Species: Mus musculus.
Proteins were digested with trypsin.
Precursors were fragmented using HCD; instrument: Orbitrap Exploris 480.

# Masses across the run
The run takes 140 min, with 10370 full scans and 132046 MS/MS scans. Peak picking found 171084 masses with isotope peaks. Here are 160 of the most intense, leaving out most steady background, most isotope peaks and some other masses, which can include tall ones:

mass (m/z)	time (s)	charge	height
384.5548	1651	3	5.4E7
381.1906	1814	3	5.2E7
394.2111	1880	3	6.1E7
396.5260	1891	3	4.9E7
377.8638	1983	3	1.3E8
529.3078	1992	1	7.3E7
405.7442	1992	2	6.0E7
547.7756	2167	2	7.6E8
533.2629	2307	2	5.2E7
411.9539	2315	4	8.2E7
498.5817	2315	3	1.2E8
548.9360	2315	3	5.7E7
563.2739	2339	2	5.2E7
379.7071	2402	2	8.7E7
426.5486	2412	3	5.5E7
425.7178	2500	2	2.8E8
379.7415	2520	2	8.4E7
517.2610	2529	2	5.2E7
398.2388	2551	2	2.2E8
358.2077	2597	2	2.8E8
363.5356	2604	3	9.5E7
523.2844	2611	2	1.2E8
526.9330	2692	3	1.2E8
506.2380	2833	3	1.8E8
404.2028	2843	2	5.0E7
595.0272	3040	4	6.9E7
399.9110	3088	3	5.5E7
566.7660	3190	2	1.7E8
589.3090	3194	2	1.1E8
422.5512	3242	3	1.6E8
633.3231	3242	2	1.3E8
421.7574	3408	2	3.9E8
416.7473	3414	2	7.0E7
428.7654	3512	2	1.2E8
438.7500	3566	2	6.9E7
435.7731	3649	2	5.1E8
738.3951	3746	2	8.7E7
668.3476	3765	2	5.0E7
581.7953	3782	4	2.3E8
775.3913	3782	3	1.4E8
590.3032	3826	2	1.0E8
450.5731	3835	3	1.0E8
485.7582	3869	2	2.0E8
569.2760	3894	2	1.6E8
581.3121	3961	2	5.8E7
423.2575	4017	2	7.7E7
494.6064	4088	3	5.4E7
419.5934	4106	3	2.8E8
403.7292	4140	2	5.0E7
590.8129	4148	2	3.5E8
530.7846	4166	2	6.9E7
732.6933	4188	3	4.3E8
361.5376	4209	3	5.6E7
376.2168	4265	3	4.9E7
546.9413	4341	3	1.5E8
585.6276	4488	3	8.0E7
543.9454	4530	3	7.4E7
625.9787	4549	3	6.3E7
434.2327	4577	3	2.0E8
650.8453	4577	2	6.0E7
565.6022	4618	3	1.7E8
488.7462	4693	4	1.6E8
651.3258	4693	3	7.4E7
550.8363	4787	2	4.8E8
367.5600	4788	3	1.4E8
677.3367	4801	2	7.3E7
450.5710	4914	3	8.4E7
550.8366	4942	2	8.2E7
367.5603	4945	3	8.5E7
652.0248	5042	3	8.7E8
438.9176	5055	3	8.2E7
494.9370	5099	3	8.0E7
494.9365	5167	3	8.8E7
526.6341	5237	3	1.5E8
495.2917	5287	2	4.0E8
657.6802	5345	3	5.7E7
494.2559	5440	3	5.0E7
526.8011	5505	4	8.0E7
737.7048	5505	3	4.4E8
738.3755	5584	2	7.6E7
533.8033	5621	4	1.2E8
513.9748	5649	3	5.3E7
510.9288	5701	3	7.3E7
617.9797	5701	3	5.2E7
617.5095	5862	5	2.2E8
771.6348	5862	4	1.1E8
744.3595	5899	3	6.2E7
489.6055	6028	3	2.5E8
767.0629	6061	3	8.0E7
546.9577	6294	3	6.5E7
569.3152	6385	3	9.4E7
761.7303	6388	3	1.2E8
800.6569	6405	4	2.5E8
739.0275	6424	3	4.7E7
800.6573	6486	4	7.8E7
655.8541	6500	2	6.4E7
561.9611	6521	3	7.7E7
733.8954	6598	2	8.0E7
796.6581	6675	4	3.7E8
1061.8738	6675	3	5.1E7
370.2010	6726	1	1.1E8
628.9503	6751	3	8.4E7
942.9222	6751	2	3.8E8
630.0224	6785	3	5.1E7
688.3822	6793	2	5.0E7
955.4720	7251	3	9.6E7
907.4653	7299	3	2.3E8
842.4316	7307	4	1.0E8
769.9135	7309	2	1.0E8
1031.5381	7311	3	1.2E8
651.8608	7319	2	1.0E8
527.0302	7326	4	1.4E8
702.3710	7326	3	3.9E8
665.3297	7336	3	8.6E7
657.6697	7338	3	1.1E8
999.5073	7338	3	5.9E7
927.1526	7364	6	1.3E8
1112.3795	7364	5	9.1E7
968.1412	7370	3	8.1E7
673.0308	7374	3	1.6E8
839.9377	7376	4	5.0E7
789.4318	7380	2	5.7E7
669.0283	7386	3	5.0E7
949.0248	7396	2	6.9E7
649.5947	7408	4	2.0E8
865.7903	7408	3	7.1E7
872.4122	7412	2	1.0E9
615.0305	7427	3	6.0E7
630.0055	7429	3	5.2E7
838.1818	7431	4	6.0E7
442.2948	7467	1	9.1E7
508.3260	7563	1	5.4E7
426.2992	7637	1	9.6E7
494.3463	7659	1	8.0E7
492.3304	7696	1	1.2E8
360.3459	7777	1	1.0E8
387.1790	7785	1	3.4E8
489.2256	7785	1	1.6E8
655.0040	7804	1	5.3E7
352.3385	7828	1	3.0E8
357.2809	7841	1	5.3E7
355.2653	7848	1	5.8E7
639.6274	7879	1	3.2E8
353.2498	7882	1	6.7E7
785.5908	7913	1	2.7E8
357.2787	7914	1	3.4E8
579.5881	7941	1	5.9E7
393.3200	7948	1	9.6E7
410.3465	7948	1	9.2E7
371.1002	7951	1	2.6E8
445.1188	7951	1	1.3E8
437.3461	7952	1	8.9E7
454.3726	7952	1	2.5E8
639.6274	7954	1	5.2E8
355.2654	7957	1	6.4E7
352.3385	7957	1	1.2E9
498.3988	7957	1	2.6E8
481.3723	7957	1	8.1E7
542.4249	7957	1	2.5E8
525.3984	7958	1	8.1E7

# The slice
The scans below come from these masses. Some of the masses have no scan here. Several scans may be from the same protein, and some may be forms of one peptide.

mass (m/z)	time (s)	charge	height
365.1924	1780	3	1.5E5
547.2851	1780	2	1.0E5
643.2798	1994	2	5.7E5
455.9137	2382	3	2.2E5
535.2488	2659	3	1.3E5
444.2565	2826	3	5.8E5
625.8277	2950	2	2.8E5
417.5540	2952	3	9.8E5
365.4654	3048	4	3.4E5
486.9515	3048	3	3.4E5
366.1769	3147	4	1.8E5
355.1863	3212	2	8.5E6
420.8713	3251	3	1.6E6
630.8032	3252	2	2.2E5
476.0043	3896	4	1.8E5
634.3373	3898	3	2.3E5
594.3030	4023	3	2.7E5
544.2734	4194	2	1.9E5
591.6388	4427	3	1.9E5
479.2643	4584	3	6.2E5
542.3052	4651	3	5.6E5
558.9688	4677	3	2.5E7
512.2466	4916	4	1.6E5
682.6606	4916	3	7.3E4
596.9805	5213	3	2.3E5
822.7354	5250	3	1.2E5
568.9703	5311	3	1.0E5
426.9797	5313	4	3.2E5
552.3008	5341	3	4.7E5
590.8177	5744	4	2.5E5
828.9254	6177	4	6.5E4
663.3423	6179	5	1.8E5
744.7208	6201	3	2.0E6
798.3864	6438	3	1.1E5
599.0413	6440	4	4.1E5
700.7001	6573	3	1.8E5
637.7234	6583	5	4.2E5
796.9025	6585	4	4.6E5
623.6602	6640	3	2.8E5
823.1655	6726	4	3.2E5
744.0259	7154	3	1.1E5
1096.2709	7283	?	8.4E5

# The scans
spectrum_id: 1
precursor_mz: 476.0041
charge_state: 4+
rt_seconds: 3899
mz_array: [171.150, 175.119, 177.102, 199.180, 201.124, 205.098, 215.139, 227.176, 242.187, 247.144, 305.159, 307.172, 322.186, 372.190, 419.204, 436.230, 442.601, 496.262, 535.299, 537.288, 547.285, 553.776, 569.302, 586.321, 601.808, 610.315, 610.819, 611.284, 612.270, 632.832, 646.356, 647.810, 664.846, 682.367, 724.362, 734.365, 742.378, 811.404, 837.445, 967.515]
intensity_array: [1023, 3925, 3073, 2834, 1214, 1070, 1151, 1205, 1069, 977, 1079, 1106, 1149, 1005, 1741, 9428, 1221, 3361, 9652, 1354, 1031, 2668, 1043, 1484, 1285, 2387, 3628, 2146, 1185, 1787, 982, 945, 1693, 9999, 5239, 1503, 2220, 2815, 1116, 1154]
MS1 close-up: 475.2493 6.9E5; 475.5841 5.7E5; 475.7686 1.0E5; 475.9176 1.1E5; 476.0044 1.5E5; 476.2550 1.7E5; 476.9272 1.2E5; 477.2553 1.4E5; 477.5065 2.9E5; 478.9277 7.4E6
Explained peaks: 175.119 [y1 +R], 547.285 [y4 +DKE], 646.356 [y5 +V], 537.288 [y9 2+], 601.808 [y10 2+ +E], 586.321 [b5], 569.302 [b5-NH3]
Sequence: KESQLLEADLQVDKER
ID confidence: highly likely, 90%
Source protein: Oligophrenin-1 (Ophn1, Q99J31)
Probable second peptide in the scan: LKENQEFVNFR (3+, m/z 475.25): 242.187 [b2], 322.186 [y2], 436.230 [y3], 535.299 [y4], 682.367 [y5], 742.378 [b6]

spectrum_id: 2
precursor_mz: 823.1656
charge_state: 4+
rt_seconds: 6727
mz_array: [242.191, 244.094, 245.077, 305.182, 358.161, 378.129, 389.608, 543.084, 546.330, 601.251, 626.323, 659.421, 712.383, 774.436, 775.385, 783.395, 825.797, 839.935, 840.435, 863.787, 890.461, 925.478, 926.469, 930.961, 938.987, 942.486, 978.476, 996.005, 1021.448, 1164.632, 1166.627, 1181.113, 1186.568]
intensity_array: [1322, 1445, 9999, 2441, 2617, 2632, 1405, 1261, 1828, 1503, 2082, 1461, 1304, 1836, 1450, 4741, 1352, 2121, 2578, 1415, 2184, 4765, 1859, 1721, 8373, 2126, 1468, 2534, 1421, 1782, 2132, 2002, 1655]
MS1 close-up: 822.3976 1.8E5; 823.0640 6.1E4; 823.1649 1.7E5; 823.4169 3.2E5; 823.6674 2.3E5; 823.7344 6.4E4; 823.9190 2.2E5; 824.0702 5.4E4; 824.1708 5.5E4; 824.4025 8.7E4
Explained peaks: 305.182 [y3 +SAK], 546.330 [y5 +LQ], 774.436 [y7 +DL], 1164.632 [y10 +DFK], 783.395 [y14 2+], 839.935 [y15 2+ +L], 890.461 [y16 2+ +T], 938.987 [y17 2+ +P], 626.323 [y17 3+], 996.005 [y18 2+ +N], 245.077 [b2 +DE], 358.161 [b3 +I], 601.251 [b5 +NE], 1186.568 [b10], 244.094 [int NE], 840.435 [y15 2+ isotope]
Sequence: DEINETDLKQINPTLGSQEDFKDLLQSAK
ID confidence: almost certain, 99%
Source protein: Amino acid transporter heavy chain SLC3A2 (Slc3a2, P10852)

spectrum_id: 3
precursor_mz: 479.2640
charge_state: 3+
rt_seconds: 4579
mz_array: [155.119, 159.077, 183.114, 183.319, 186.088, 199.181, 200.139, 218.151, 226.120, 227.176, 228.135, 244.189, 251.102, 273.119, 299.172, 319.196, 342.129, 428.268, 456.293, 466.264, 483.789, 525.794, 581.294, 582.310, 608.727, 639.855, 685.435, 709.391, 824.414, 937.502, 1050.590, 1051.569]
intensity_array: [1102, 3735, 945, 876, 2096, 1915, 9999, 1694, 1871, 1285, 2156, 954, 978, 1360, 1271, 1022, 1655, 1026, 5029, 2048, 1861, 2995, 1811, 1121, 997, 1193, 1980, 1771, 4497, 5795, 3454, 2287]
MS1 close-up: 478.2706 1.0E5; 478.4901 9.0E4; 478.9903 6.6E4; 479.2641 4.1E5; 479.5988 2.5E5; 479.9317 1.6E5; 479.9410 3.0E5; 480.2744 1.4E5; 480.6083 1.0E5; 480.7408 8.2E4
Explained peaks: 218.151 [y2 +AK], 319.196 [y3 +T], 466.264 [y4 +F], 581.294 [y5 +D], 709.391 [y6 +K], 824.414 [y7 +D], 937.502 [y8 +L], 1050.590 [y9 +L], 525.794 [y9 2+], 159.077 [b2 +SA], 273.119 [b3 +N], 200.139 [y2-H2O], 186.088 [int AN], 199.181 [int IL-CO], 227.176 [int IL], 228.135 [int NI], 299.172 [int ANI]
Sequence: SANILLDKDFTAK
ID confidence: almost certain, 99%
Source protein: Interleukin-1 receptor-associated kinase 4 (Irak4, Q8R4K2)

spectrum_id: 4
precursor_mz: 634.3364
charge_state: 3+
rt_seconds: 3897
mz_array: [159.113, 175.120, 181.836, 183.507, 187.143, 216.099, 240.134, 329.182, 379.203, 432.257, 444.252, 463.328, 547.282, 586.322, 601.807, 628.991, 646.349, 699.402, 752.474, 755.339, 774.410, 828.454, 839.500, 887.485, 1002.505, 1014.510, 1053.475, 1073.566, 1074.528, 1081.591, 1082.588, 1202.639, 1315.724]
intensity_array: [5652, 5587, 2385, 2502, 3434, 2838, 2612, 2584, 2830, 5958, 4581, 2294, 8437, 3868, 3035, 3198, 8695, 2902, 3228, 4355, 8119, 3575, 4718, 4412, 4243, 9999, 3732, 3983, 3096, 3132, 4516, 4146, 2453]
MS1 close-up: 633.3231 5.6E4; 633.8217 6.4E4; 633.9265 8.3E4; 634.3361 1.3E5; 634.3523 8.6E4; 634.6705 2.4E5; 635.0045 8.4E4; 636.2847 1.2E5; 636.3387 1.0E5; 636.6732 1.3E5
The same neutral mass as scan 1, in a different charge state and at about the same time. Recurring here: scan 1's b5, y1, y4, y5 and y10 2+.
Explained peaks: 175.120 [y1 +R], 432.257 [y3 +KE], 547.282 [y4 +D], 646.349 [y5 +V], 774.410 [y6 +Q], 887.485 [y7 +L], 444.252 [y7 2+], 1002.505 [y8 +D], 1073.566 [y9 +A], 601.807 [y10 2+ +E], 586.322 [b5], 699.402 [b6 +L], 828.454 [b7 +E], 1014.510 [b9 +AD], 379.203 [y6-NH3 2+], 240.134 [b2-H2O], 216.099 [int SQ], 329.182 [int SQL]
Sequence: KESQLLEADLQVDKER
ID confidence: almost certain, 99%
Source protein: Oligophrenin-1 (Ophn1, Q99J31)

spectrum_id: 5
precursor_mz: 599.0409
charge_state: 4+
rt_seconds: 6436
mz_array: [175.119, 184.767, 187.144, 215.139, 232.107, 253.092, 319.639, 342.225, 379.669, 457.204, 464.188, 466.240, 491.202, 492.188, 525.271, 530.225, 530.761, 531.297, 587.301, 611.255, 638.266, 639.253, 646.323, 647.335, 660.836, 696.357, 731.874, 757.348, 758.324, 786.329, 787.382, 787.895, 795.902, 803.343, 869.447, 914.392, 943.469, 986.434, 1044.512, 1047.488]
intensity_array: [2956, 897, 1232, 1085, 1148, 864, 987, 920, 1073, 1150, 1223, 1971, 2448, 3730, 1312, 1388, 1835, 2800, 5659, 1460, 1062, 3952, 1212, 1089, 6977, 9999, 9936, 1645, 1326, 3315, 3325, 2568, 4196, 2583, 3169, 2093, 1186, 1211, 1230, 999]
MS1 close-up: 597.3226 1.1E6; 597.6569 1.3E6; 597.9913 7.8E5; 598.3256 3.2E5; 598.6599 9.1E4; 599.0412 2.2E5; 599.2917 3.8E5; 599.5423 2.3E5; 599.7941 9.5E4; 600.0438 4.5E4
Explained peaks: 175.119 [y1 +R], 531.297 [y4 +AWV], 646.323 [y5 +D], 466.240 [y7 2+ +ER], 530.761 [y8 2+ +E], 587.301 [y9 2+ +L], 660.836 [y10 2+ +F], 696.357 [y11 2+ +A], 731.874 [y12 2+ +A], 795.902 [y13 2+ +Q], 869.447 [y14 2+ +F], 803.343 [b6], 787.382 [y13-NH3 2+], 491.202 [b4-H2O], 492.188 [b4-NH3], 638.266 [b5-H2O], 639.253 [b5-NH3], 319.639 [b5-H2O 2+], 786.329 [b6-NH3], 457.204 [b7-H2O 2+], 253.092 [int DH]
Sequence: QQDHFFQAAFLEERDAWVR
ID confidence: almost certain, 99%
Source protein: Pleckstrin (Plek, Q9JHK5)

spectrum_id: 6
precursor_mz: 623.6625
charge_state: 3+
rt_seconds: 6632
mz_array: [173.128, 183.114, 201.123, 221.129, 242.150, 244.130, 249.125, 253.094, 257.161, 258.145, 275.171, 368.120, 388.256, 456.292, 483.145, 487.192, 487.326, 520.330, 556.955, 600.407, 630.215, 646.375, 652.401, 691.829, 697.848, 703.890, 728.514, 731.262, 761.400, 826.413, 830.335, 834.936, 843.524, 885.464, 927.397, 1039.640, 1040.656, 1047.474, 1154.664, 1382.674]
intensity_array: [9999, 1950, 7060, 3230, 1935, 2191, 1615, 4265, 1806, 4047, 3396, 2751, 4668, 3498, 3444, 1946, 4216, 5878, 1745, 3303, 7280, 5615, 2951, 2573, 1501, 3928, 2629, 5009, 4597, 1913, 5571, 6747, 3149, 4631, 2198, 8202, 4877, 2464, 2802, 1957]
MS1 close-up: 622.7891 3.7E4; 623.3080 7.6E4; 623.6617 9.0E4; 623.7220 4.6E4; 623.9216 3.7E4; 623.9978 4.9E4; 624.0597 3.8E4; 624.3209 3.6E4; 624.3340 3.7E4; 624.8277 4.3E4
Explained peaks: 275.171 [y2 +QK], 388.256 [y3 +L], 487.326 [y4 +V], 600.407 [y5 +I], 728.514 [y6 +K], 843.524 [y7 +D], 1039.640 [y9 +PV], 520.330 [y9 2+], 1154.664 [y10 +D], 646.375 [y11 2+ +H], 703.890 [y12 2+ +D], 761.400 [y13 2+ +D], 834.936 [y14 2+ +F], 885.464 [y15 2+ +T], 201.123 [b2 +VT], 830.335 [b7], 927.397 [b8 +P], 1382.674 [b12], 691.829 [b12 2+], 257.161 [y2-H2O], 258.145 [y2-NH3], 826.413 [y14-NH3 2+], 183.114 [b2-H2O], 173.128 [a2], 221.129 [int TF-CO], 242.150 [int LQ], 244.130 [int DK], 249.125 [int TF], 253.094 [int DH], 368.120 [int DDH], 483.145 [int DDHD], 652.401 [int PVDKIV]
Sequence: VTFDDHDPVDKIVLQK
ID confidence: almost certain, 99%
Source protein: Heterogeneous nuclear ribonucleoproteins A2/B1 (Hnrnpa2b1, O88569)

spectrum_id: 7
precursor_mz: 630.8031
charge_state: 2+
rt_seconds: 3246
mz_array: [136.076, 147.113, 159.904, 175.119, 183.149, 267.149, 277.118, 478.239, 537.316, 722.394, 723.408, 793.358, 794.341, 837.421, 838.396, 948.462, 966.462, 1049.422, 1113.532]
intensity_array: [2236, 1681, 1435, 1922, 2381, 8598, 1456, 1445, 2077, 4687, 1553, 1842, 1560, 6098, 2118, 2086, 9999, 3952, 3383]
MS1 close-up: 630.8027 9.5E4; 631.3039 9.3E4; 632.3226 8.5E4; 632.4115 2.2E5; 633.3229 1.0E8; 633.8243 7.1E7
Explained peaks: 147.113 [y1 +K], 537.316 [y4 +SFR], 722.394 [y6 +GQ], 837.421 [y7 +D], 966.462 [y8 +E], 1113.532 [y9 +F], 948.462 [y8-H2O], 267.149 [a2], 277.118 [int FE]
Sequence: FFEDGQSFRK
ID confidence: almost certain, 99%
Source protein: Adhesion G protein-coupled receptor E1 (Adgre1, Q61549)

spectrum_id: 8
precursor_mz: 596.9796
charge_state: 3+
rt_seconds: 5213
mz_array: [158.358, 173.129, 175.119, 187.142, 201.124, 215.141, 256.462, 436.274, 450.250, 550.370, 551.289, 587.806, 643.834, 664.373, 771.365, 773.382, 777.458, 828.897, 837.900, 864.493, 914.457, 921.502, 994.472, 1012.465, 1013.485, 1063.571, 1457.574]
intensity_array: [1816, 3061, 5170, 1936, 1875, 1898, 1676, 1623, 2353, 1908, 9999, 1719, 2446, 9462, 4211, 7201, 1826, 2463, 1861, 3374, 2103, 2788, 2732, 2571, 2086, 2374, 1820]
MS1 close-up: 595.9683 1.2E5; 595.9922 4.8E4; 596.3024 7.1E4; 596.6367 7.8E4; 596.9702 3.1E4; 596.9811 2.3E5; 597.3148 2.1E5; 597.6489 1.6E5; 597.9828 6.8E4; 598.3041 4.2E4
Explained peaks: 175.119 [y1 +R], 450.250 [y3 +QF], 551.289 [y4 +T], 664.373 [y5 +L], 777.458 [y6 +L], 864.493 [y7 +S], 921.502 [y8 +G], 771.365 [b7], 1012.465 [b10 +PGS], 994.472 [b10-H2O], 173.129 [int SL-CO], 201.124 [int SL]
Sequence: VKGQNEDPGSLLTQFR
ID confidence: almost certain, 99%
Source protein: Amino acid transporter heavy chain SLC3A2 (Slc3a2, P10852)

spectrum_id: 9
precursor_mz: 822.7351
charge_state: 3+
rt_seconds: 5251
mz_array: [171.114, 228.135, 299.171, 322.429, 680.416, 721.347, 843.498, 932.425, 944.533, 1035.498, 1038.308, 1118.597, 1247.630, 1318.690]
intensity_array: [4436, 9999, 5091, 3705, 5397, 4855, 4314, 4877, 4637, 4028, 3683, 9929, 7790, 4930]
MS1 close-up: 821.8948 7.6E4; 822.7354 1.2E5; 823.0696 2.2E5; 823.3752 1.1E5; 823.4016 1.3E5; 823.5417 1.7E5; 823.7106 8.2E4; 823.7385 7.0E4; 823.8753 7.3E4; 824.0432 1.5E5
Explained peaks: 680.416 [y6], 843.498 [y7 +Y], 944.533 [y8 +T], 1118.597 [y10 +SS], 1247.630 [y11 +E], 1318.690 [y12 +A], 171.114 [b2 +AV], 228.135 [b3 +G], 299.171 [b4 +A], 932.425 [y17-NH3 2+]
Sequence: AVGAVTSQSTDMAESSTYAAIIRH
ID confidence: highly likely, 90%
Source protein: Leukocyte-associated immunoglobulin-like receptor 1 (Lair1, Q8BG84)

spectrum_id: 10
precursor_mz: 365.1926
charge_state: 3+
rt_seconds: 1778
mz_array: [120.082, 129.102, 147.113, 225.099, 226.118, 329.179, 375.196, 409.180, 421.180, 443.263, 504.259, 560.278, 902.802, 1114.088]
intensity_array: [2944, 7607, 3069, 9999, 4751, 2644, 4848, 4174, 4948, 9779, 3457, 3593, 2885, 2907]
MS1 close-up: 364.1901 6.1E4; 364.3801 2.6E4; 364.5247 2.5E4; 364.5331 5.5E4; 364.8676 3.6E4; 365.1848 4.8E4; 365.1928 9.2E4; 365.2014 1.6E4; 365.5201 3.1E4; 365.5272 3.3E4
Explained peaks: 147.113 [y1 +K], 443.263 [y4 +PQA], 225.099 [b2 +SH], 409.180 [b4 +PS], 129.102 [y1-H2O], 329.179 [y3-NH3], 504.259 [b5-H2O], 226.118 [int PQ]
Sequence: SHPSLEPQAK
ID confidence: highly likely, 90%
Source protein: Torsin-4A (Tor4a, Q8BH02)

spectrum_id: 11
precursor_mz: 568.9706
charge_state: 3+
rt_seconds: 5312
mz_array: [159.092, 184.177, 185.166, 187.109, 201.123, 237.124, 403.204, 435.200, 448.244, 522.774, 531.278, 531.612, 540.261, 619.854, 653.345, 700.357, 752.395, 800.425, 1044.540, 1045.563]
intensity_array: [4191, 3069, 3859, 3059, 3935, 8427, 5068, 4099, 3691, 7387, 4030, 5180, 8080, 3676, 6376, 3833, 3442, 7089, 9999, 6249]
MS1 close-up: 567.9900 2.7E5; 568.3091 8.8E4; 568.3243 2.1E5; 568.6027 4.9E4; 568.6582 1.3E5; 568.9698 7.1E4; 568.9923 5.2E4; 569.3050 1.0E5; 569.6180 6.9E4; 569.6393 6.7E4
Explained peaks: 403.204 [y3 +NNR], 540.261 [y4 +H], 653.345 [y5 +L], 800.425 [y6 +F], 1044.540 [y8 +PF], 522.774 [y8 2+], 531.278 [y13 3+], 700.357 [b12-NH3 2+], 435.200 [int PAEH], 531.612 [y13 3+ isotope]
Sequence: LPAEHIPFFLHNNR
ID confidence: highly likely, 90%
Source protein: EGF domain-specific O-linked N-acetylglucosamine transferase (Eogt, Q8BYW9)

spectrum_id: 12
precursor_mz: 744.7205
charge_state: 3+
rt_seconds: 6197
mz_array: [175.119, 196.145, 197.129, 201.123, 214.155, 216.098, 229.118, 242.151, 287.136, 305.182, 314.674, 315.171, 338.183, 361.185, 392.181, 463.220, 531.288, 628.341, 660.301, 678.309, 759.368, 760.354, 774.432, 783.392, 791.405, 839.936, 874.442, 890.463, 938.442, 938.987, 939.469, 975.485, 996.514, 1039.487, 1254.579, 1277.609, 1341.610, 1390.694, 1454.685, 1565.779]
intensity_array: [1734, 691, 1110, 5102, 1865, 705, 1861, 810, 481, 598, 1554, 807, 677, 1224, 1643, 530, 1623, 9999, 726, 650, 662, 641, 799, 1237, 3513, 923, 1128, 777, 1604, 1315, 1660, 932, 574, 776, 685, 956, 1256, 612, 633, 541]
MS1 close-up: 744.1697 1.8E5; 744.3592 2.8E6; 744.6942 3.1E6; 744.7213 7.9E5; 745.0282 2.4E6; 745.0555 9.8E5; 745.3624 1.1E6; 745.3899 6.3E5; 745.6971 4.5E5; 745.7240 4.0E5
Relative to scan 2, the neutral mass is about 1057.49 Da lighter. Recurring here: scan 2's y3, y7, y14 2+, y15 2+, y16 2+ and y17 2+.
Explained peaks: 305.182 [y3 +SAK], 774.432 [y7], 1565.779 [y14], 783.392 [y14 2+], 839.936 [y15 2+ +L], 890.463 [y16 2+ +T], 938.987 [y17 2+ +P], 242.151 [b2 +QI], 201.123 [y2-NH3], 338.183 [b3-H2O], 214.155 [a2], 287.136 [int QSA]
Sequence: QINPTLGSQEDFKDLLQSAK
ID confidence: highly likely, 90%
Source protein: Amino acid transporter heavy chain SLC3A2 (Slc3a2, P10852)
Probable second peptide in the scan: DLYANTVLSGGTTM[+15.9949]YPGIADR (3+, m/z 744.36): 175.119 [y1], 229.118 [b2], 361.185 [y3], 392.181 [b3], 463.220 [b4], 531.288 [y5], 628.341 [y6], 678.309 [b6], 791.405 [y7], 938.442 [y8], 1039.487 [y9], 1254.579 [y12], 1341.610 [y13], 1454.685 [y14]

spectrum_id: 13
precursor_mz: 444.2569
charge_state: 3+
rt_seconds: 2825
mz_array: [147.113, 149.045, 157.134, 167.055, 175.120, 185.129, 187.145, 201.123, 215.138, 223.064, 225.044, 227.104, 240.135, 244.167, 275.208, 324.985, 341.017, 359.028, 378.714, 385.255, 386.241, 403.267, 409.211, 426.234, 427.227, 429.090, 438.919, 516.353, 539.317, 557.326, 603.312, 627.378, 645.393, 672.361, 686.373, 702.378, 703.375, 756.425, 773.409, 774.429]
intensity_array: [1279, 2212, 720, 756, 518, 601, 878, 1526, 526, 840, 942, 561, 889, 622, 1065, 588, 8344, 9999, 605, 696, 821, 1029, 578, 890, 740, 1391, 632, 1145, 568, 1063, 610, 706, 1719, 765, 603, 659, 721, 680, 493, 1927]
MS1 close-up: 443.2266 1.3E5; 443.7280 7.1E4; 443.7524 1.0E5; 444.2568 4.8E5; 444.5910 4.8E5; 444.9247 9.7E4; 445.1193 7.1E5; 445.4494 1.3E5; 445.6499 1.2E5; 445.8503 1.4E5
Explained peaks: 147.113 [y1 +K], 275.208 [y2 +K], 403.267 [y3 +Q], 516.353 [y4 +I], 645.393 [y5 +E], 774.429 [y6 +E], 557.326 [b5], 686.373 [b6 +E], 385.255 [y3-H2O], 386.241 [y3-NH3], 627.378 [y5-H2O], 756.425 [y6-H2O], 378.714 [y6-H2O 2+], 227.104 [b2-NH3], 426.234 [b4-H2O], 539.317 [b5-H2O]
Sequence: KDLSLEEIQKK
ID confidence: almost certain, 99%
Source protein: Stathmin (Stmn1, P54227) (or a close relative)

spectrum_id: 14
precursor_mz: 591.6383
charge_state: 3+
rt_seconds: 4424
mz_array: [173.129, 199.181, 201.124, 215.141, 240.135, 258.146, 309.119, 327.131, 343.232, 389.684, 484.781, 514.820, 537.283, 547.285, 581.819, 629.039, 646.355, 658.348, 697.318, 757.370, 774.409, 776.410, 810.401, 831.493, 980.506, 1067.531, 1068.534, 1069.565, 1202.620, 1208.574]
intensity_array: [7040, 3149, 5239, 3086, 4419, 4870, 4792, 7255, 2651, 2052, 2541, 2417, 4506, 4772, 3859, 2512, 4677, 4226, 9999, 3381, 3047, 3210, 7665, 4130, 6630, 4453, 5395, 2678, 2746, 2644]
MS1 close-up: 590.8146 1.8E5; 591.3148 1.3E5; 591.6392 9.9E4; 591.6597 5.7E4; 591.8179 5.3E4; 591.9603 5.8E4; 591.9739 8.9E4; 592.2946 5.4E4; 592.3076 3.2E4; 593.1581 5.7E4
Relative to scan 1, the neutral mass is about 128.09 Da lighter. Recurring here: that scan's y4, y5 and y9 2+.
Explained peaks: 547.285 [y4], 646.355 [y5 +V], 774.409 [y6 +Q], 537.283 [y9 2+ +ADL], 1202.620 [y10 +E], 658.348 [y11 2+ +L], 327.131 [b3-H2O]
Sequence: ESQLLEADLQVDKER
ID confidence: highly likely, 90%
Source protein: Oligophrenin-1 (Ophn1, Q99J31)
Probable second peptide in the scan: ISGLIYEETR (2+, m/z 590.81): 201.124 [b2], 258.146 [b3], 697.318 [y5], 810.401 [y6], 980.506 [y8]

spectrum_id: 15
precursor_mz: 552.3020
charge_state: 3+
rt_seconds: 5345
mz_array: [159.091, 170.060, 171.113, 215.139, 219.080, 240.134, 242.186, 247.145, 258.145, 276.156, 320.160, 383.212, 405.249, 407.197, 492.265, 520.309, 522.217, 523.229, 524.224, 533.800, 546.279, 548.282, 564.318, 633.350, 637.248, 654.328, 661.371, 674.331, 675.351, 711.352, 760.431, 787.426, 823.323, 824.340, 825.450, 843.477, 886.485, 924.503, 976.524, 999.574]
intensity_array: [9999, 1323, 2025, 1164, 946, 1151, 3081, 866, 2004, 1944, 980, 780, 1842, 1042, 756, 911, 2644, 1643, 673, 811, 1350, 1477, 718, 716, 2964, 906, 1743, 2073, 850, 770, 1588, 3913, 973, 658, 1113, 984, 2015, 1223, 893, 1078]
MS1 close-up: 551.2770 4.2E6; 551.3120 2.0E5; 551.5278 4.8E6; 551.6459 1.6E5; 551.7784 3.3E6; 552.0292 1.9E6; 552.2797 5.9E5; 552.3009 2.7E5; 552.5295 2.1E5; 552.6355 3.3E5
Explained peaks: 383.212 [y3 +HAR], 546.279 [y4 +Y], 674.331 [y5 +Q], 787.426 [y6 +L], 886.485 [y7 +V], 999.574 [y8 +L], 564.318 [y10 2+ +GA], 171.113 [b2 +AV]
Sequence: AVLEDGALVLQYHAR
ID confidence: almost certain, 99%
Source protein: Torsin-4A (Tor4a, Q8BH02)

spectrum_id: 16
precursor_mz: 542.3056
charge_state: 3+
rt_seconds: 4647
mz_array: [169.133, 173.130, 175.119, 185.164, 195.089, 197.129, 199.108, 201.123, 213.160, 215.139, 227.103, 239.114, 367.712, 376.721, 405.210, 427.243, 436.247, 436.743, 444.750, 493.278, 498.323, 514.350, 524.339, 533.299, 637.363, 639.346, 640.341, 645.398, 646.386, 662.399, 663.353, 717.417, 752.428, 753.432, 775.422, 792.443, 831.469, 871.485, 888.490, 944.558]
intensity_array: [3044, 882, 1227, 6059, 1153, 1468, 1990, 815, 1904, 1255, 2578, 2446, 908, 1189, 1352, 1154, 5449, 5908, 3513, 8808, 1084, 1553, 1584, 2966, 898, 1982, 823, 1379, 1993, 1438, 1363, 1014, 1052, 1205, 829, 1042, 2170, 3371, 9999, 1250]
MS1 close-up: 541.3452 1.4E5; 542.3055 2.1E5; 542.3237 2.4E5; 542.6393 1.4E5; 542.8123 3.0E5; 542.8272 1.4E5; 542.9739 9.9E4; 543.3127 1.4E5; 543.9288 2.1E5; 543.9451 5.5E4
Explained peaks: 175.119 [y1 +R], 405.210 [y3 +TE], 533.299 [y4 +K], 646.386 [y5 +L], 717.417 [y6 +A], 831.469 [y7 +N], 944.558 [y8 +I], 637.363 [y11 2+ +ETV], 239.114 [b2 +TH], 753.432 [y13-H2O 2+], 663.353 [b6-H2O]
Sequence: THIETVINALKTER
ID confidence: almost certain, 99%
Source protein: AP-2 complex subunit alpha-2 (Ap2a2, P17427)

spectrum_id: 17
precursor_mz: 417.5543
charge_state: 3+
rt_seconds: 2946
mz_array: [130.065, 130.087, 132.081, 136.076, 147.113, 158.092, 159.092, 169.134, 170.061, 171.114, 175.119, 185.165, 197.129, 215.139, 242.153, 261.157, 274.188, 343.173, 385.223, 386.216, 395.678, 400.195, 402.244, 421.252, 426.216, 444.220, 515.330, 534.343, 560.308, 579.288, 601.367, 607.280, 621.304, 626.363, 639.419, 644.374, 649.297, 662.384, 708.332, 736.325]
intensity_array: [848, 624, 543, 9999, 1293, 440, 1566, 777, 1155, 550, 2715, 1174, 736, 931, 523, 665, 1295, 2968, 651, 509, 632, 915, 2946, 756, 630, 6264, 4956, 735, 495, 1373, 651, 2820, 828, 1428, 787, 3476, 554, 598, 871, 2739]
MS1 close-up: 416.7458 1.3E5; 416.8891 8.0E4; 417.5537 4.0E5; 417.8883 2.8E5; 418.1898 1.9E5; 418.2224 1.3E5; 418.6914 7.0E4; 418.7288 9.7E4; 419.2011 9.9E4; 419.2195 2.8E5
Explained peaks: 175.119 [y1 +R], 274.188 [y2 +V], 402.244 [y3 +Q], 515.330 [y4 +L], 644.374 [y5 +E], 343.173 [b3 +RAD], 444.220 [b4 +T], 607.280 [b5 +Y], 736.325 [b6 +E], 158.092 [y1-NH3], 385.223 [y3-NH3], 626.363 [y5-H2O], 579.288 [a5], 708.332 [a6], 136.076 [imm Y]
Sequence: RADTYELQVR
ID confidence: almost certain, 99%
Source protein: Dolichyl-diphosphooligosaccharide--protein glycosyltransferase subunit MAGT1 (Magt1, Q9CQY5)

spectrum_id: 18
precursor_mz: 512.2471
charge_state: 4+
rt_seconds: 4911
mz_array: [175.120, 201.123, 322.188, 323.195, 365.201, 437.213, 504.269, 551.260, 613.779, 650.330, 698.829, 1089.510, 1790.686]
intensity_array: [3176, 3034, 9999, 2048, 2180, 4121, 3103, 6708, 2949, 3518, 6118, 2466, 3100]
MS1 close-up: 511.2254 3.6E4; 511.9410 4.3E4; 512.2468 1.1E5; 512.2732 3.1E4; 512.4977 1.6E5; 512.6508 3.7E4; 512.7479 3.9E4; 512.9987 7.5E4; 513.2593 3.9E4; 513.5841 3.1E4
Explained peaks: 175.120 [y1 +R], 322.188 [y2 +F], 551.260 [y4 +ND], 650.330 [y5 +V], 437.213 [b4], 698.829 [b12 2+], 201.123 [int SL]
Sequence: GLHEFDSLRDPEVNDFR
ID confidence: highly likely, 90%
Source protein: Phosphatidylinositol 4,5-bisphosphate 3-kinase catalytic subunit delta isoform (Pik3cd, O35904)

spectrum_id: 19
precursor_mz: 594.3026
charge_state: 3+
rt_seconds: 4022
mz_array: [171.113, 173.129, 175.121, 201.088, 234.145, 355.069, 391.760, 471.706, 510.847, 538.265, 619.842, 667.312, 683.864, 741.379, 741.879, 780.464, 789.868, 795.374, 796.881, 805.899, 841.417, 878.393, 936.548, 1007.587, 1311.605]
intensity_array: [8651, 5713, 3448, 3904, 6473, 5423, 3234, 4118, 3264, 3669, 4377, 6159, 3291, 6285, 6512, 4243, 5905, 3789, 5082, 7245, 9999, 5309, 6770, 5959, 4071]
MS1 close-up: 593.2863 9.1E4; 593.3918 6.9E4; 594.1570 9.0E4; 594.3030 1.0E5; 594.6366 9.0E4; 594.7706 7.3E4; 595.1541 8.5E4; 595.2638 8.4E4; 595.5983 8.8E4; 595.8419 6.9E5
Explained peaks: 234.145 [y2 +SK], 780.464 [y7], 936.548 [y9 +GV], 1007.587 [y10 +A], 683.864 [y13 2+ +ETE], 741.379 [y14 2+ +D], 805.899 [y15 2+ +E], 841.417 [y16 2+ +A], 171.113 [b2 +VA], 201.088 [int AE], 741.879 [y14 2+ isotope]
Sequence: VAEDETEAGVKFTGLSK
ID confidence: almost certain, 99%
Source protein: Amino acid transporter heavy chain SLC3A2 (Slc3a2, P10852)

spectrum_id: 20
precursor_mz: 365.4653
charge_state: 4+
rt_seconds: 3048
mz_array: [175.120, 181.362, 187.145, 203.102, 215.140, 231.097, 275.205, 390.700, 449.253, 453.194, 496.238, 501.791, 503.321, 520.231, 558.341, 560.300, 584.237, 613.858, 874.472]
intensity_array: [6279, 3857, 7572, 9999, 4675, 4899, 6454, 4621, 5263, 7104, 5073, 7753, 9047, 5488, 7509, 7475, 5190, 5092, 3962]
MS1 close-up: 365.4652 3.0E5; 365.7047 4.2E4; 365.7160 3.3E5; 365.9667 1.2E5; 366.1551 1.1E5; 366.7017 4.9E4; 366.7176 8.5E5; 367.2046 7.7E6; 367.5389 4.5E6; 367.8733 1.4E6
Explained peaks: 275.205 [y2 +KK], 503.321 [y4 +EV], 874.472 [y7 +EEI], 501.791 [y8 2+ +K], 558.341 [y9 2+ +L], 449.253 [y11 3+ +TE], 215.140 [b2 +IT], 613.858 [y10-H2O 2+], 187.145 [a2], 203.102 [int TE-CO], 231.097 [int TE]
Sequence: ITELKEEIEVKK
ID confidence: almost certain, 99%
Source protein: Prefoldin subunit 4 (Pfdn4, Q3UWL8)

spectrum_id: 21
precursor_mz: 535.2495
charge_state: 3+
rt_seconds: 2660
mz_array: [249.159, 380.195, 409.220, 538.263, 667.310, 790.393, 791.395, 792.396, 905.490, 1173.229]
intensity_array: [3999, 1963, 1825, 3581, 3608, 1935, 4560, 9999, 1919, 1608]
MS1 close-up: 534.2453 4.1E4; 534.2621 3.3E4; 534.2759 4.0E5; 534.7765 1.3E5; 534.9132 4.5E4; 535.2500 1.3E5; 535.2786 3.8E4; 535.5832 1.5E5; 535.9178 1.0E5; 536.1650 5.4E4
Explained peaks: 409.220 [y3 +FSR], 538.263 [y4 +E], 667.310 [y5 +E], 380.195 [b3 +IEH]
Sequence: IEHVDQNTEEFSR
ID confidence: highly likely, 90%
Source protein: Protein mono-ADP-ribosyltransferase PARP4 (Parp4, E9PYK3)

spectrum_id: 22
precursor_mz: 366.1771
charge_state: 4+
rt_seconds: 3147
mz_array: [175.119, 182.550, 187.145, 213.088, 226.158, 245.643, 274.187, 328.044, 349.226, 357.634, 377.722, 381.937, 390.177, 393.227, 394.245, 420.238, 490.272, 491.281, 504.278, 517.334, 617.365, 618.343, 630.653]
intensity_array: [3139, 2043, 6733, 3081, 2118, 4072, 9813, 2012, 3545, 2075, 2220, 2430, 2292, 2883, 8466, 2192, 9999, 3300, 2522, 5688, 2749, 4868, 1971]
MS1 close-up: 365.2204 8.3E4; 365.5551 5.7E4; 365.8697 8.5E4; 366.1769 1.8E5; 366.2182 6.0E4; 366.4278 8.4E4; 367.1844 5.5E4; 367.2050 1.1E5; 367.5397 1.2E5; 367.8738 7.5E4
Explained peaks: 175.119 [y1 +R], 490.272 [y4 +ALM], 245.643 [y4 2+], 618.343 [y5 +Q], 390.177 [b3 +EIM[+15.9949]]
Sequence: EIM[+15.9949]YYQQALMR
ID confidence: more likely than not, 80%
Close rivals: EIMYYQQALM[+15.9949]R, less likely, 10%
Source protein: Regulator of G-protein signaling 9 (Rgs9, O54828)

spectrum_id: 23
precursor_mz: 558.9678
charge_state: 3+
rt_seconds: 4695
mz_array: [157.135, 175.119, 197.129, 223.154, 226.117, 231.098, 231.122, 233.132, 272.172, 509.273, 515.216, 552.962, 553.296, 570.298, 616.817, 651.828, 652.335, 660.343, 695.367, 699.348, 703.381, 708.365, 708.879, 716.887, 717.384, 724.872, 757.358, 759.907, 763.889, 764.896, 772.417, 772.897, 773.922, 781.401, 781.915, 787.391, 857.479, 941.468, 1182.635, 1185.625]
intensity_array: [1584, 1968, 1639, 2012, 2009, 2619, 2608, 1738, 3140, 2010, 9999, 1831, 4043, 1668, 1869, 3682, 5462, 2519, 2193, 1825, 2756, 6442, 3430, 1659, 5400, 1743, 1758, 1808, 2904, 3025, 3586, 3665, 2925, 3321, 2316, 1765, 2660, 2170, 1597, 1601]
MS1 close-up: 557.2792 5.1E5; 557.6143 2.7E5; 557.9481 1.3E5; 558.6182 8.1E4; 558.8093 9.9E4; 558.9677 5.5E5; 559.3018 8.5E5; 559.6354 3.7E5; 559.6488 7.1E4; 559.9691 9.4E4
Explained peaks: -
Sequence: unknown

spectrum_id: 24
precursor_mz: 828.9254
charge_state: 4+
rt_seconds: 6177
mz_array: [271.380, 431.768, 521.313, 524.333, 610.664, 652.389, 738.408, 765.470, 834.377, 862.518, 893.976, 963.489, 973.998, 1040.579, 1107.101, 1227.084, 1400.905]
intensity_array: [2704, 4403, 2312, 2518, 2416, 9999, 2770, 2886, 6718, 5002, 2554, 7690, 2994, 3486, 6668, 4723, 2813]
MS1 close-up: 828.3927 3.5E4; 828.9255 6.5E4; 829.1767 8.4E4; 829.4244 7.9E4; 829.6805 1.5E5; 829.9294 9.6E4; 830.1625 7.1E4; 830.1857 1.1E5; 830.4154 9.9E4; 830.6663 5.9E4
Explained peaks: 524.333 [y4], 652.389 [y6 +GA], 765.470 [y7 +L], 862.518 [y8 +P], 431.768 [y8 2+], 963.489 [b26 3+]
Sequence: KFILREDPAYLHYYDPAGGEDPLGAVHLR
ID confidence: about even, 60%
Source protein: Pleckstrin (Plek, Q9JHK5), if the peptide is right

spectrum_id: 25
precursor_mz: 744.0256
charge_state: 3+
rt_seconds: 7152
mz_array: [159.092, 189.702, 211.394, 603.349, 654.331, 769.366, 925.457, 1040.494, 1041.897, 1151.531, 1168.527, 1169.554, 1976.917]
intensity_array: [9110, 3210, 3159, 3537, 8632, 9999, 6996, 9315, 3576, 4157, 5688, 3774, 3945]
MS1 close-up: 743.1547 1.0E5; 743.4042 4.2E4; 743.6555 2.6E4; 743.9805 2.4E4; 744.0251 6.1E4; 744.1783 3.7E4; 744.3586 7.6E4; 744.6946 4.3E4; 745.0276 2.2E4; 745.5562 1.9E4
Explained peaks: 654.331 [y5], 769.366 [y6 +D], 925.457 [y8 +GV], 1040.494 [y9 +D], 1168.527 [y10 +Q], 1151.531 [y10-NH3], 159.092 [imm W]
Sequence: M[+15.9949]KEALSSWLQDGVDGFQFR
ID confidence: highly likely, 90%
Source protein: Amino acid transporter heavy chain SLC3A2 (Slc3a2, P10852)

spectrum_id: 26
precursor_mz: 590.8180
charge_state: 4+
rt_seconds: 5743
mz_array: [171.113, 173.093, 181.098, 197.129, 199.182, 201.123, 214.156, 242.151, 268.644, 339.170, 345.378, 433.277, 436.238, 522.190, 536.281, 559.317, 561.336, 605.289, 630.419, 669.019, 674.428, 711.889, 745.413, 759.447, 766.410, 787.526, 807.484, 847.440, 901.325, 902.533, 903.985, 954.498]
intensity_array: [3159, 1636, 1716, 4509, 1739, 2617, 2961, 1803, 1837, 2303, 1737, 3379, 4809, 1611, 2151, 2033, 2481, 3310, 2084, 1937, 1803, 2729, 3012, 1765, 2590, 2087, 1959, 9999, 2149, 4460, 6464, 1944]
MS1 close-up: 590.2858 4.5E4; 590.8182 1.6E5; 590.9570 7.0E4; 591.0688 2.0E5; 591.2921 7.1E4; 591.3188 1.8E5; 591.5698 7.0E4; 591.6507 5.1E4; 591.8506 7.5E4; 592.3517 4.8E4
Against scan 12, the neutral mass is about 128.10 Da heavier. Recurring here: that scan's b2. Shifted by that mass, divided by the ion's charge: scan 12's y3 to 433.277 (y4 here), y7 to 902.533 (y8 here), y14 2+ to 847.440 (y15 2+ here), y15 2+ to 903.985 (y16 2+ here), y16 2+ to 954.498 (y17 2+ here).
Explained peaks: 433.277 [y4], 561.336 [y5 +Q], 674.428 [y6 +L], 902.533 [y8 +DL], 847.440 [y15 2+], 903.985 [y16 2+ +L], 954.498 [y17 2+ +T], 669.019 [y18 3+ +P], 242.151 [b2 +QI], 766.410 [y13-H2O 2+], 339.170 [b3-NH3], 536.281 [b5-H2O], 214.156 [a2], 171.113 [int LG]
Sequence: QINPTLGSQEDFKDLLQSAKK
ID confidence: highly likely, 90%
Source protein: Amino acid transporter heavy chain SLC3A2 (Slc3a2, P10852)

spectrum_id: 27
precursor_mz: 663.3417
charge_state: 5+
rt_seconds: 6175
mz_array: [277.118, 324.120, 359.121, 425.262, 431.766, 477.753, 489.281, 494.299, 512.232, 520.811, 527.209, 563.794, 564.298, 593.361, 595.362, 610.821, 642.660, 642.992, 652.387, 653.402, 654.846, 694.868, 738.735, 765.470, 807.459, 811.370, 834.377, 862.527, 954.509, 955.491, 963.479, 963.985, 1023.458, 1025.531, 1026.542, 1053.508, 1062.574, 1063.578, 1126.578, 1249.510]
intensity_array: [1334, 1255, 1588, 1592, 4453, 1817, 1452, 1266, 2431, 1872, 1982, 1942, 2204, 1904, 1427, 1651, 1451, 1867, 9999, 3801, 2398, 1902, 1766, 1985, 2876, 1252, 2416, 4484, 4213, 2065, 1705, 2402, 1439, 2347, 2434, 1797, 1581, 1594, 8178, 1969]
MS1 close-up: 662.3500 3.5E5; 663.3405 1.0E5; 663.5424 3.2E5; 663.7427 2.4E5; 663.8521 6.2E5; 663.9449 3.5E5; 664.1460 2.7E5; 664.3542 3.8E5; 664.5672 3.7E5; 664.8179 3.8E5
Explained peaks: 425.262 [y3 +HLR], 595.362 [y5 +AV], 652.387 [y6 +G], 765.470 [y7 +L], 862.527 [y8 +P], 431.766 [y8 2+], 489.281 [y9 2+ +D], 610.821 [y12 2+ +GGE], 694.868 [y14 2+ +PA], 963.479 [b26 3+], 359.121 [int GGED], 527.209 [int PAGGED]
Sequence: KFILREDPAYLHYYDPAGGEDPLGAVHLR
ID confidence: highly likely, 90%
Source protein: Pleckstrin (Plek, Q9JHK5)
Probable second peptide in the scan: TVTAM[+15.9949]DVVYALK (2+, m/z 663.85): 494.299 [y4], 593.361 [y5], 807.459 [y7], 1025.531 [y9], 1126.578 [y10]

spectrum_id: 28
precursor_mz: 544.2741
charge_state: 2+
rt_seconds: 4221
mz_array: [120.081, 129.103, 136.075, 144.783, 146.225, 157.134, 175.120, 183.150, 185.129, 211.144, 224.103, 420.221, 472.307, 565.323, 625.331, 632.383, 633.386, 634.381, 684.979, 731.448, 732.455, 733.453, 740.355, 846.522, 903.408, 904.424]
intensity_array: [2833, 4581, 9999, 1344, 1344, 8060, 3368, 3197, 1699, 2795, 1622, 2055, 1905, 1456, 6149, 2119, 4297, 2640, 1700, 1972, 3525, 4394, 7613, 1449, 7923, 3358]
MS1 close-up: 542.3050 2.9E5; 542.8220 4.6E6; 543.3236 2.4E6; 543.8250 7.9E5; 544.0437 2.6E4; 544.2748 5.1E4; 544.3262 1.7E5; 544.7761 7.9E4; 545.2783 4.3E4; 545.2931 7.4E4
Explained peaks: 175.120 [y1 +R], 625.331 [y5], 740.355 [y6 +D], 903.408 [y7 +Y], 185.129 [b2 +AL], 157.134 [a2], 136.075 [imm Y]
Sequence: ALYDYSSLR
ID confidence: almost certain, 99%
Source protein: EGF domain-specific O-linked N-acetylglucosamine transferase (Eogt, Q8BYW9)

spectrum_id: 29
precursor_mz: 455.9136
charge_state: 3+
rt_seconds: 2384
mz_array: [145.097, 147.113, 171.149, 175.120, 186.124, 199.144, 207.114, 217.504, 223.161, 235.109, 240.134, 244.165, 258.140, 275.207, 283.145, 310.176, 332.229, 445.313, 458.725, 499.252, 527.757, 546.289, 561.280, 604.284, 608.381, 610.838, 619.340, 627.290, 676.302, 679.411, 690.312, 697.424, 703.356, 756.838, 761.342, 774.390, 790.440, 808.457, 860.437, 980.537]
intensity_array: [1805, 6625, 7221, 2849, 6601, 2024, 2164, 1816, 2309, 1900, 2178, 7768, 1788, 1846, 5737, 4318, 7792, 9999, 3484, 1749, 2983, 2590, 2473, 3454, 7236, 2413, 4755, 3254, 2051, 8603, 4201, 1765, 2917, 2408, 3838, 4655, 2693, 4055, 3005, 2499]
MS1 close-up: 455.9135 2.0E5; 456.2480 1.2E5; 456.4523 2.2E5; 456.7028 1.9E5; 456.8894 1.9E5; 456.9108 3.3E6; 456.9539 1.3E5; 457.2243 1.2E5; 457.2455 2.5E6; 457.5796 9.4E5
Explained peaks: 147.113 [y1 +K], 310.176 [y2 +Y], 676.302 [y5 +HND], 527.757 [y9 2+], 199.144 [b2 +VV], 171.149 [a2]
Sequence: VVIGHAIHNDYK
ID confidence: almost certain, 99%
Source protein: Interferon-stimulated 20 kDa exonuclease-like 2 (Isg20l2, Q3U1G5)
Probable second peptide in the scan: MKETAEAYLGKK (3+, m/z 456.91): 275.207 [y2], 332.229 [y3], 445.313 [y4], 608.381 [y5], 679.411 [y6], 690.312 [b6], 808.457 [y7], 980.537 [y9]

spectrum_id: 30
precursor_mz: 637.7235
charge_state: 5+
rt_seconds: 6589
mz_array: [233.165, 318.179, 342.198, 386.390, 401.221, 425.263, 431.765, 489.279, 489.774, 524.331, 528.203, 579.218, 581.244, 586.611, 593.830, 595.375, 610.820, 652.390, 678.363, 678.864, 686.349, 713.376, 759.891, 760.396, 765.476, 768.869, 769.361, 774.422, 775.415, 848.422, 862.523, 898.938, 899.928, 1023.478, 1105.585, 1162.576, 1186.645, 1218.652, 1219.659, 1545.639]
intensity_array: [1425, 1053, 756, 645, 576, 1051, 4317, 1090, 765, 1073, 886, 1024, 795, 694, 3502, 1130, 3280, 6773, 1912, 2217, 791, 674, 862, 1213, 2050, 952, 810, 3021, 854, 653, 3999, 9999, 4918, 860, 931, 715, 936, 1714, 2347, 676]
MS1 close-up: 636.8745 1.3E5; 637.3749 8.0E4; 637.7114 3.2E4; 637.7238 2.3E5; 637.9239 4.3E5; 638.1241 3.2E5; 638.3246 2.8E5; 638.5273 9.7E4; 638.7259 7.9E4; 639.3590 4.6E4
Against scan 27, the neutral mass is about 128.09 Da lighter. The peaks in common include scan 27's y3, y5, y6, y7, y8, y8 2+, y9 2+ and y12 2+.
Explained peaks: 425.263 [y3 +HLR], 524.331 [y4 +V], 595.375 [y5 +A], 652.390 [y6 +G], 765.476 [y7 +L], 862.523 [y8 +P], 431.765 [y8 2+], 489.279 [y9 2+ +D], 610.820 [y12 2+ +GGE], 774.422 [b6], 1105.585 [b9 +PAY], 1218.652 [b10 +L], 678.363 [b11 2+ +H], 759.891 [b12 2+ +Y], 898.938 [b14 2+ +YD], 318.179 [y6-NH3 2+], 686.349 [y14-NH3 2+], 233.165 [a2], 579.218 [int HYYD], 678.864 [b11 2+ isotope], 760.396 [b12 2+ isotope], 1219.659 [b10 isotope]
Sequence: FILREDPAYLHYYDPAGGEDPLGAVHLR
ID confidence: almost certain, 99%
Source protein: Pleckstrin (Plek, Q9JHK5)

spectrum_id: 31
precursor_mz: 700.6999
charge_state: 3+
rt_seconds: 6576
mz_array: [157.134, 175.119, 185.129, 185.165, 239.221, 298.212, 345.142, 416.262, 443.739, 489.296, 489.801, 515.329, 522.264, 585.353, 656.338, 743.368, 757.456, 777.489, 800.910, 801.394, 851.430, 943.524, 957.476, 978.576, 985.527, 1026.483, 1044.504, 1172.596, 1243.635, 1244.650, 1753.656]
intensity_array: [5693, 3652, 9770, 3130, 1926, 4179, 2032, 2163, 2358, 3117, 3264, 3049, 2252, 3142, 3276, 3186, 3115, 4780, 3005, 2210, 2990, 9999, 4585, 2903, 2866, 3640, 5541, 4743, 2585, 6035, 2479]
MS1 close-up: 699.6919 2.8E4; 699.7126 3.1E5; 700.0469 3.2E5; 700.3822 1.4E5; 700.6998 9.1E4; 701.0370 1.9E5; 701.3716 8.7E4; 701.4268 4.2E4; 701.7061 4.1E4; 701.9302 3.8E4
Explained peaks: 175.119 [y1 +R], 416.262 [y3 +QL], 515.329 [y4 +V], 757.456 [y6 +EL], 943.524 [y8 +GE], 656.338 [b5], 743.368 [b6 +S], 957.476 [b8 +VD], 1044.504 [b9 +S], 1026.483 [b9-H2O]
Sequence: RQLEESVDSLGEELVQLR
ID confidence: almost certain, 99%
Source protein: Kinesin-1 heavy chain (Kif5b, Q61768)

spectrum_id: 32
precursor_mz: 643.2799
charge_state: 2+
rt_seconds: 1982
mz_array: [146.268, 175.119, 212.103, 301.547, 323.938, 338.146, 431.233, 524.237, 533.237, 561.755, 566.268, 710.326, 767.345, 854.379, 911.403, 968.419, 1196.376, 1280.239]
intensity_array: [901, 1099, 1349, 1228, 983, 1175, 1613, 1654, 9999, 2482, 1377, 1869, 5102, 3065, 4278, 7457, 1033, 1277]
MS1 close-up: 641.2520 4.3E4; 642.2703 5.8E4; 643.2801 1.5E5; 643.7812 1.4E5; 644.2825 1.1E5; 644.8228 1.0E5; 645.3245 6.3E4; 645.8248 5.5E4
Explained peaks: 175.119 [y1 +R], 566.268 [y6], 710.326 [y8 +GS], 767.345 [y9 +G], 854.379 [y10 +S], 911.403 [y11 +G], 968.419 [y12 +G], 533.237 [y13 2+ +P], 561.755 [y14 2+ +G], 524.237 [y13-H2O 2+], 212.103 [int GPG]
Sequence: YGPGGSGGSGGYGGR
ID confidence: almost certain, 99%
Source protein: Heterogeneous nuclear ribonucleoproteins A2/B1 (Hnrnpa2b1, O88569)

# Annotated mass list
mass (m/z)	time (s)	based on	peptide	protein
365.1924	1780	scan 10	SHPSLEPQAK	Tor4a
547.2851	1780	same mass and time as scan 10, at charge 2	SHPSLEPQAK	Tor4a
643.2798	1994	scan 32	YGPGGSGGSGGYGGR	Hnrnpa2b1
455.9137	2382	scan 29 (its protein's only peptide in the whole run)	VVIGHAIHNDYK	Isg20l2 (rests on one peptide)
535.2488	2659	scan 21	IEHVDQNTEEFSR	Parp4
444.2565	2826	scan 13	KDLSLEEIQKK	Stmn1 (or a close relative)
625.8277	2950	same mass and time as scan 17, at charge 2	RADTYELQVR	Magt1
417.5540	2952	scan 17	RADTYELQVR	Magt1
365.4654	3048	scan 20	ITELKEEIEVKK	Pfdn4
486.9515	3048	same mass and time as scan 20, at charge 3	ITELKEEIEVKK	Pfdn4
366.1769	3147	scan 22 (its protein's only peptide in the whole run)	EIM[+15.9949]YYQQALMR (site uncertain)	Rgs9 (rests on one peptide)
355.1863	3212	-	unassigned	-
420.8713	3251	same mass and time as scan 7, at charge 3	FFEDGQSFRK	Adgre1
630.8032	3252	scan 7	FFEDGQSFRK	Adgre1
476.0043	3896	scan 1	KESQLLEADLQVDKER	Ophn1
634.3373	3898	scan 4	KESQLLEADLQVDKER	Ophn1
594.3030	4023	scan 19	VAEDETEAGVKFTGLSK	Slc3a2
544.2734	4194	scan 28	ALYDYSSLR	Eogt
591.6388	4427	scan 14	ESQLLEADLQVDKER	Ophn1
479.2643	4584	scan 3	SANILLDKDFTAK	Irak4
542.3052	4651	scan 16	THIETVINALKTER	Ap2a2
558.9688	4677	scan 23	unassigned	-
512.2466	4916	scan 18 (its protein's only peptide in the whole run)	GLHEFDSLRDPEVNDFR	Pik3cd (rests on one peptide)
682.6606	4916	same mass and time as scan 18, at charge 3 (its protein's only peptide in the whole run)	GLHEFDSLRDPEVNDFR	Pik3cd (rests on one peptide)
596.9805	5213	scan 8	VKGQNEDPGSLLTQFR	Slc3a2
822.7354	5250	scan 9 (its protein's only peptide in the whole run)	AVGAVTSQSTDMAESSTYAAIIRH	Lair1 (rests on one peptide)
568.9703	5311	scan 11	LPAEHIPFFLHNNR	Eogt
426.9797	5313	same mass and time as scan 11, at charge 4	LPAEHIPFFLHNNR	Eogt
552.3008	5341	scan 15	AVLEDGALVLQYHAR	Tor4a
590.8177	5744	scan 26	QINPTLGSQEDFKDLLQSAKK	Slc3a2
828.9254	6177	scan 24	KFILREDPAYLHYYDPAGGEDPLGAVHLR (uncertain)	Plek, if the peptide is right
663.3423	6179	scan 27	KFILREDPAYLHYYDPAGGEDPLGAVHLR	Plek
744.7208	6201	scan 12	QINPTLGSQEDFKDLLQSAK	Slc3a2
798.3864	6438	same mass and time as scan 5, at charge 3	QQDHFFQAAFLEERDAWVR	Plek
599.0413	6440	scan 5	QQDHFFQAAFLEERDAWVR	Plek
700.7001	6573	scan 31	RQLEESVDSLGEELVQLR	Kif5b
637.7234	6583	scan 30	FILREDPAYLHYYDPAGGEDPLGAVHLR	Plek
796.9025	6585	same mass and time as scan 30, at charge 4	FILREDPAYLHYYDPAGGEDPLGAVHLR	Plek
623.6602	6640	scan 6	VTFDDHDPVDKIVLQK	Hnrnpa2b1
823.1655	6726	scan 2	DEINETDLKQINPTLGSQEDFKDLLQSAK	Slc3a2
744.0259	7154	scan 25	M[+15.9949]KEALSSWLQDGVDGFQFR	Slc3a2
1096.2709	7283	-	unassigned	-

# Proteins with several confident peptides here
- Scans 1, 4 and 14: 2 peptides of Oligophrenin-1 (Ophn1, Q99J31). These scans cover residues 156-171 of its 802 residues.
- Scans 2, 8, 12, 19, 25 and 26: 6 peptides of Amino acid transporter heavy chain SLC3A2 (Slc3a2, P10852). These scans cover residues 43-59, 163-192, 224-242 and 402-417 of its 526 residues.
- Scans 5, 27 and 30: 3 peptides of Pleckstrin (Plek, Q9JHK5). These scans cover residues 76-94 and 265-293 of its 350 residues. Scan 24 may belong here too.
- Scans 6 and 32: 2 peptides of Heterogeneous nuclear ribonucleoproteins A2/B1 (Hnrnpa2b1, O88569). These scans cover residues 158-173 and 336-350 of its 353 residues.
- Scans 10 and 15: 2 peptides of Torsin-4A (Tor4a, Q8BH02). These scans cover residues 4-13 and 208-222 of its 426 residues.
- Scans 11 and 28: 2 peptides of EGF domain-specific O-linked N-acetylglucosamine transferase (Eogt, Q8BYW9). These scans cover residues 33-55 of its 527 residues.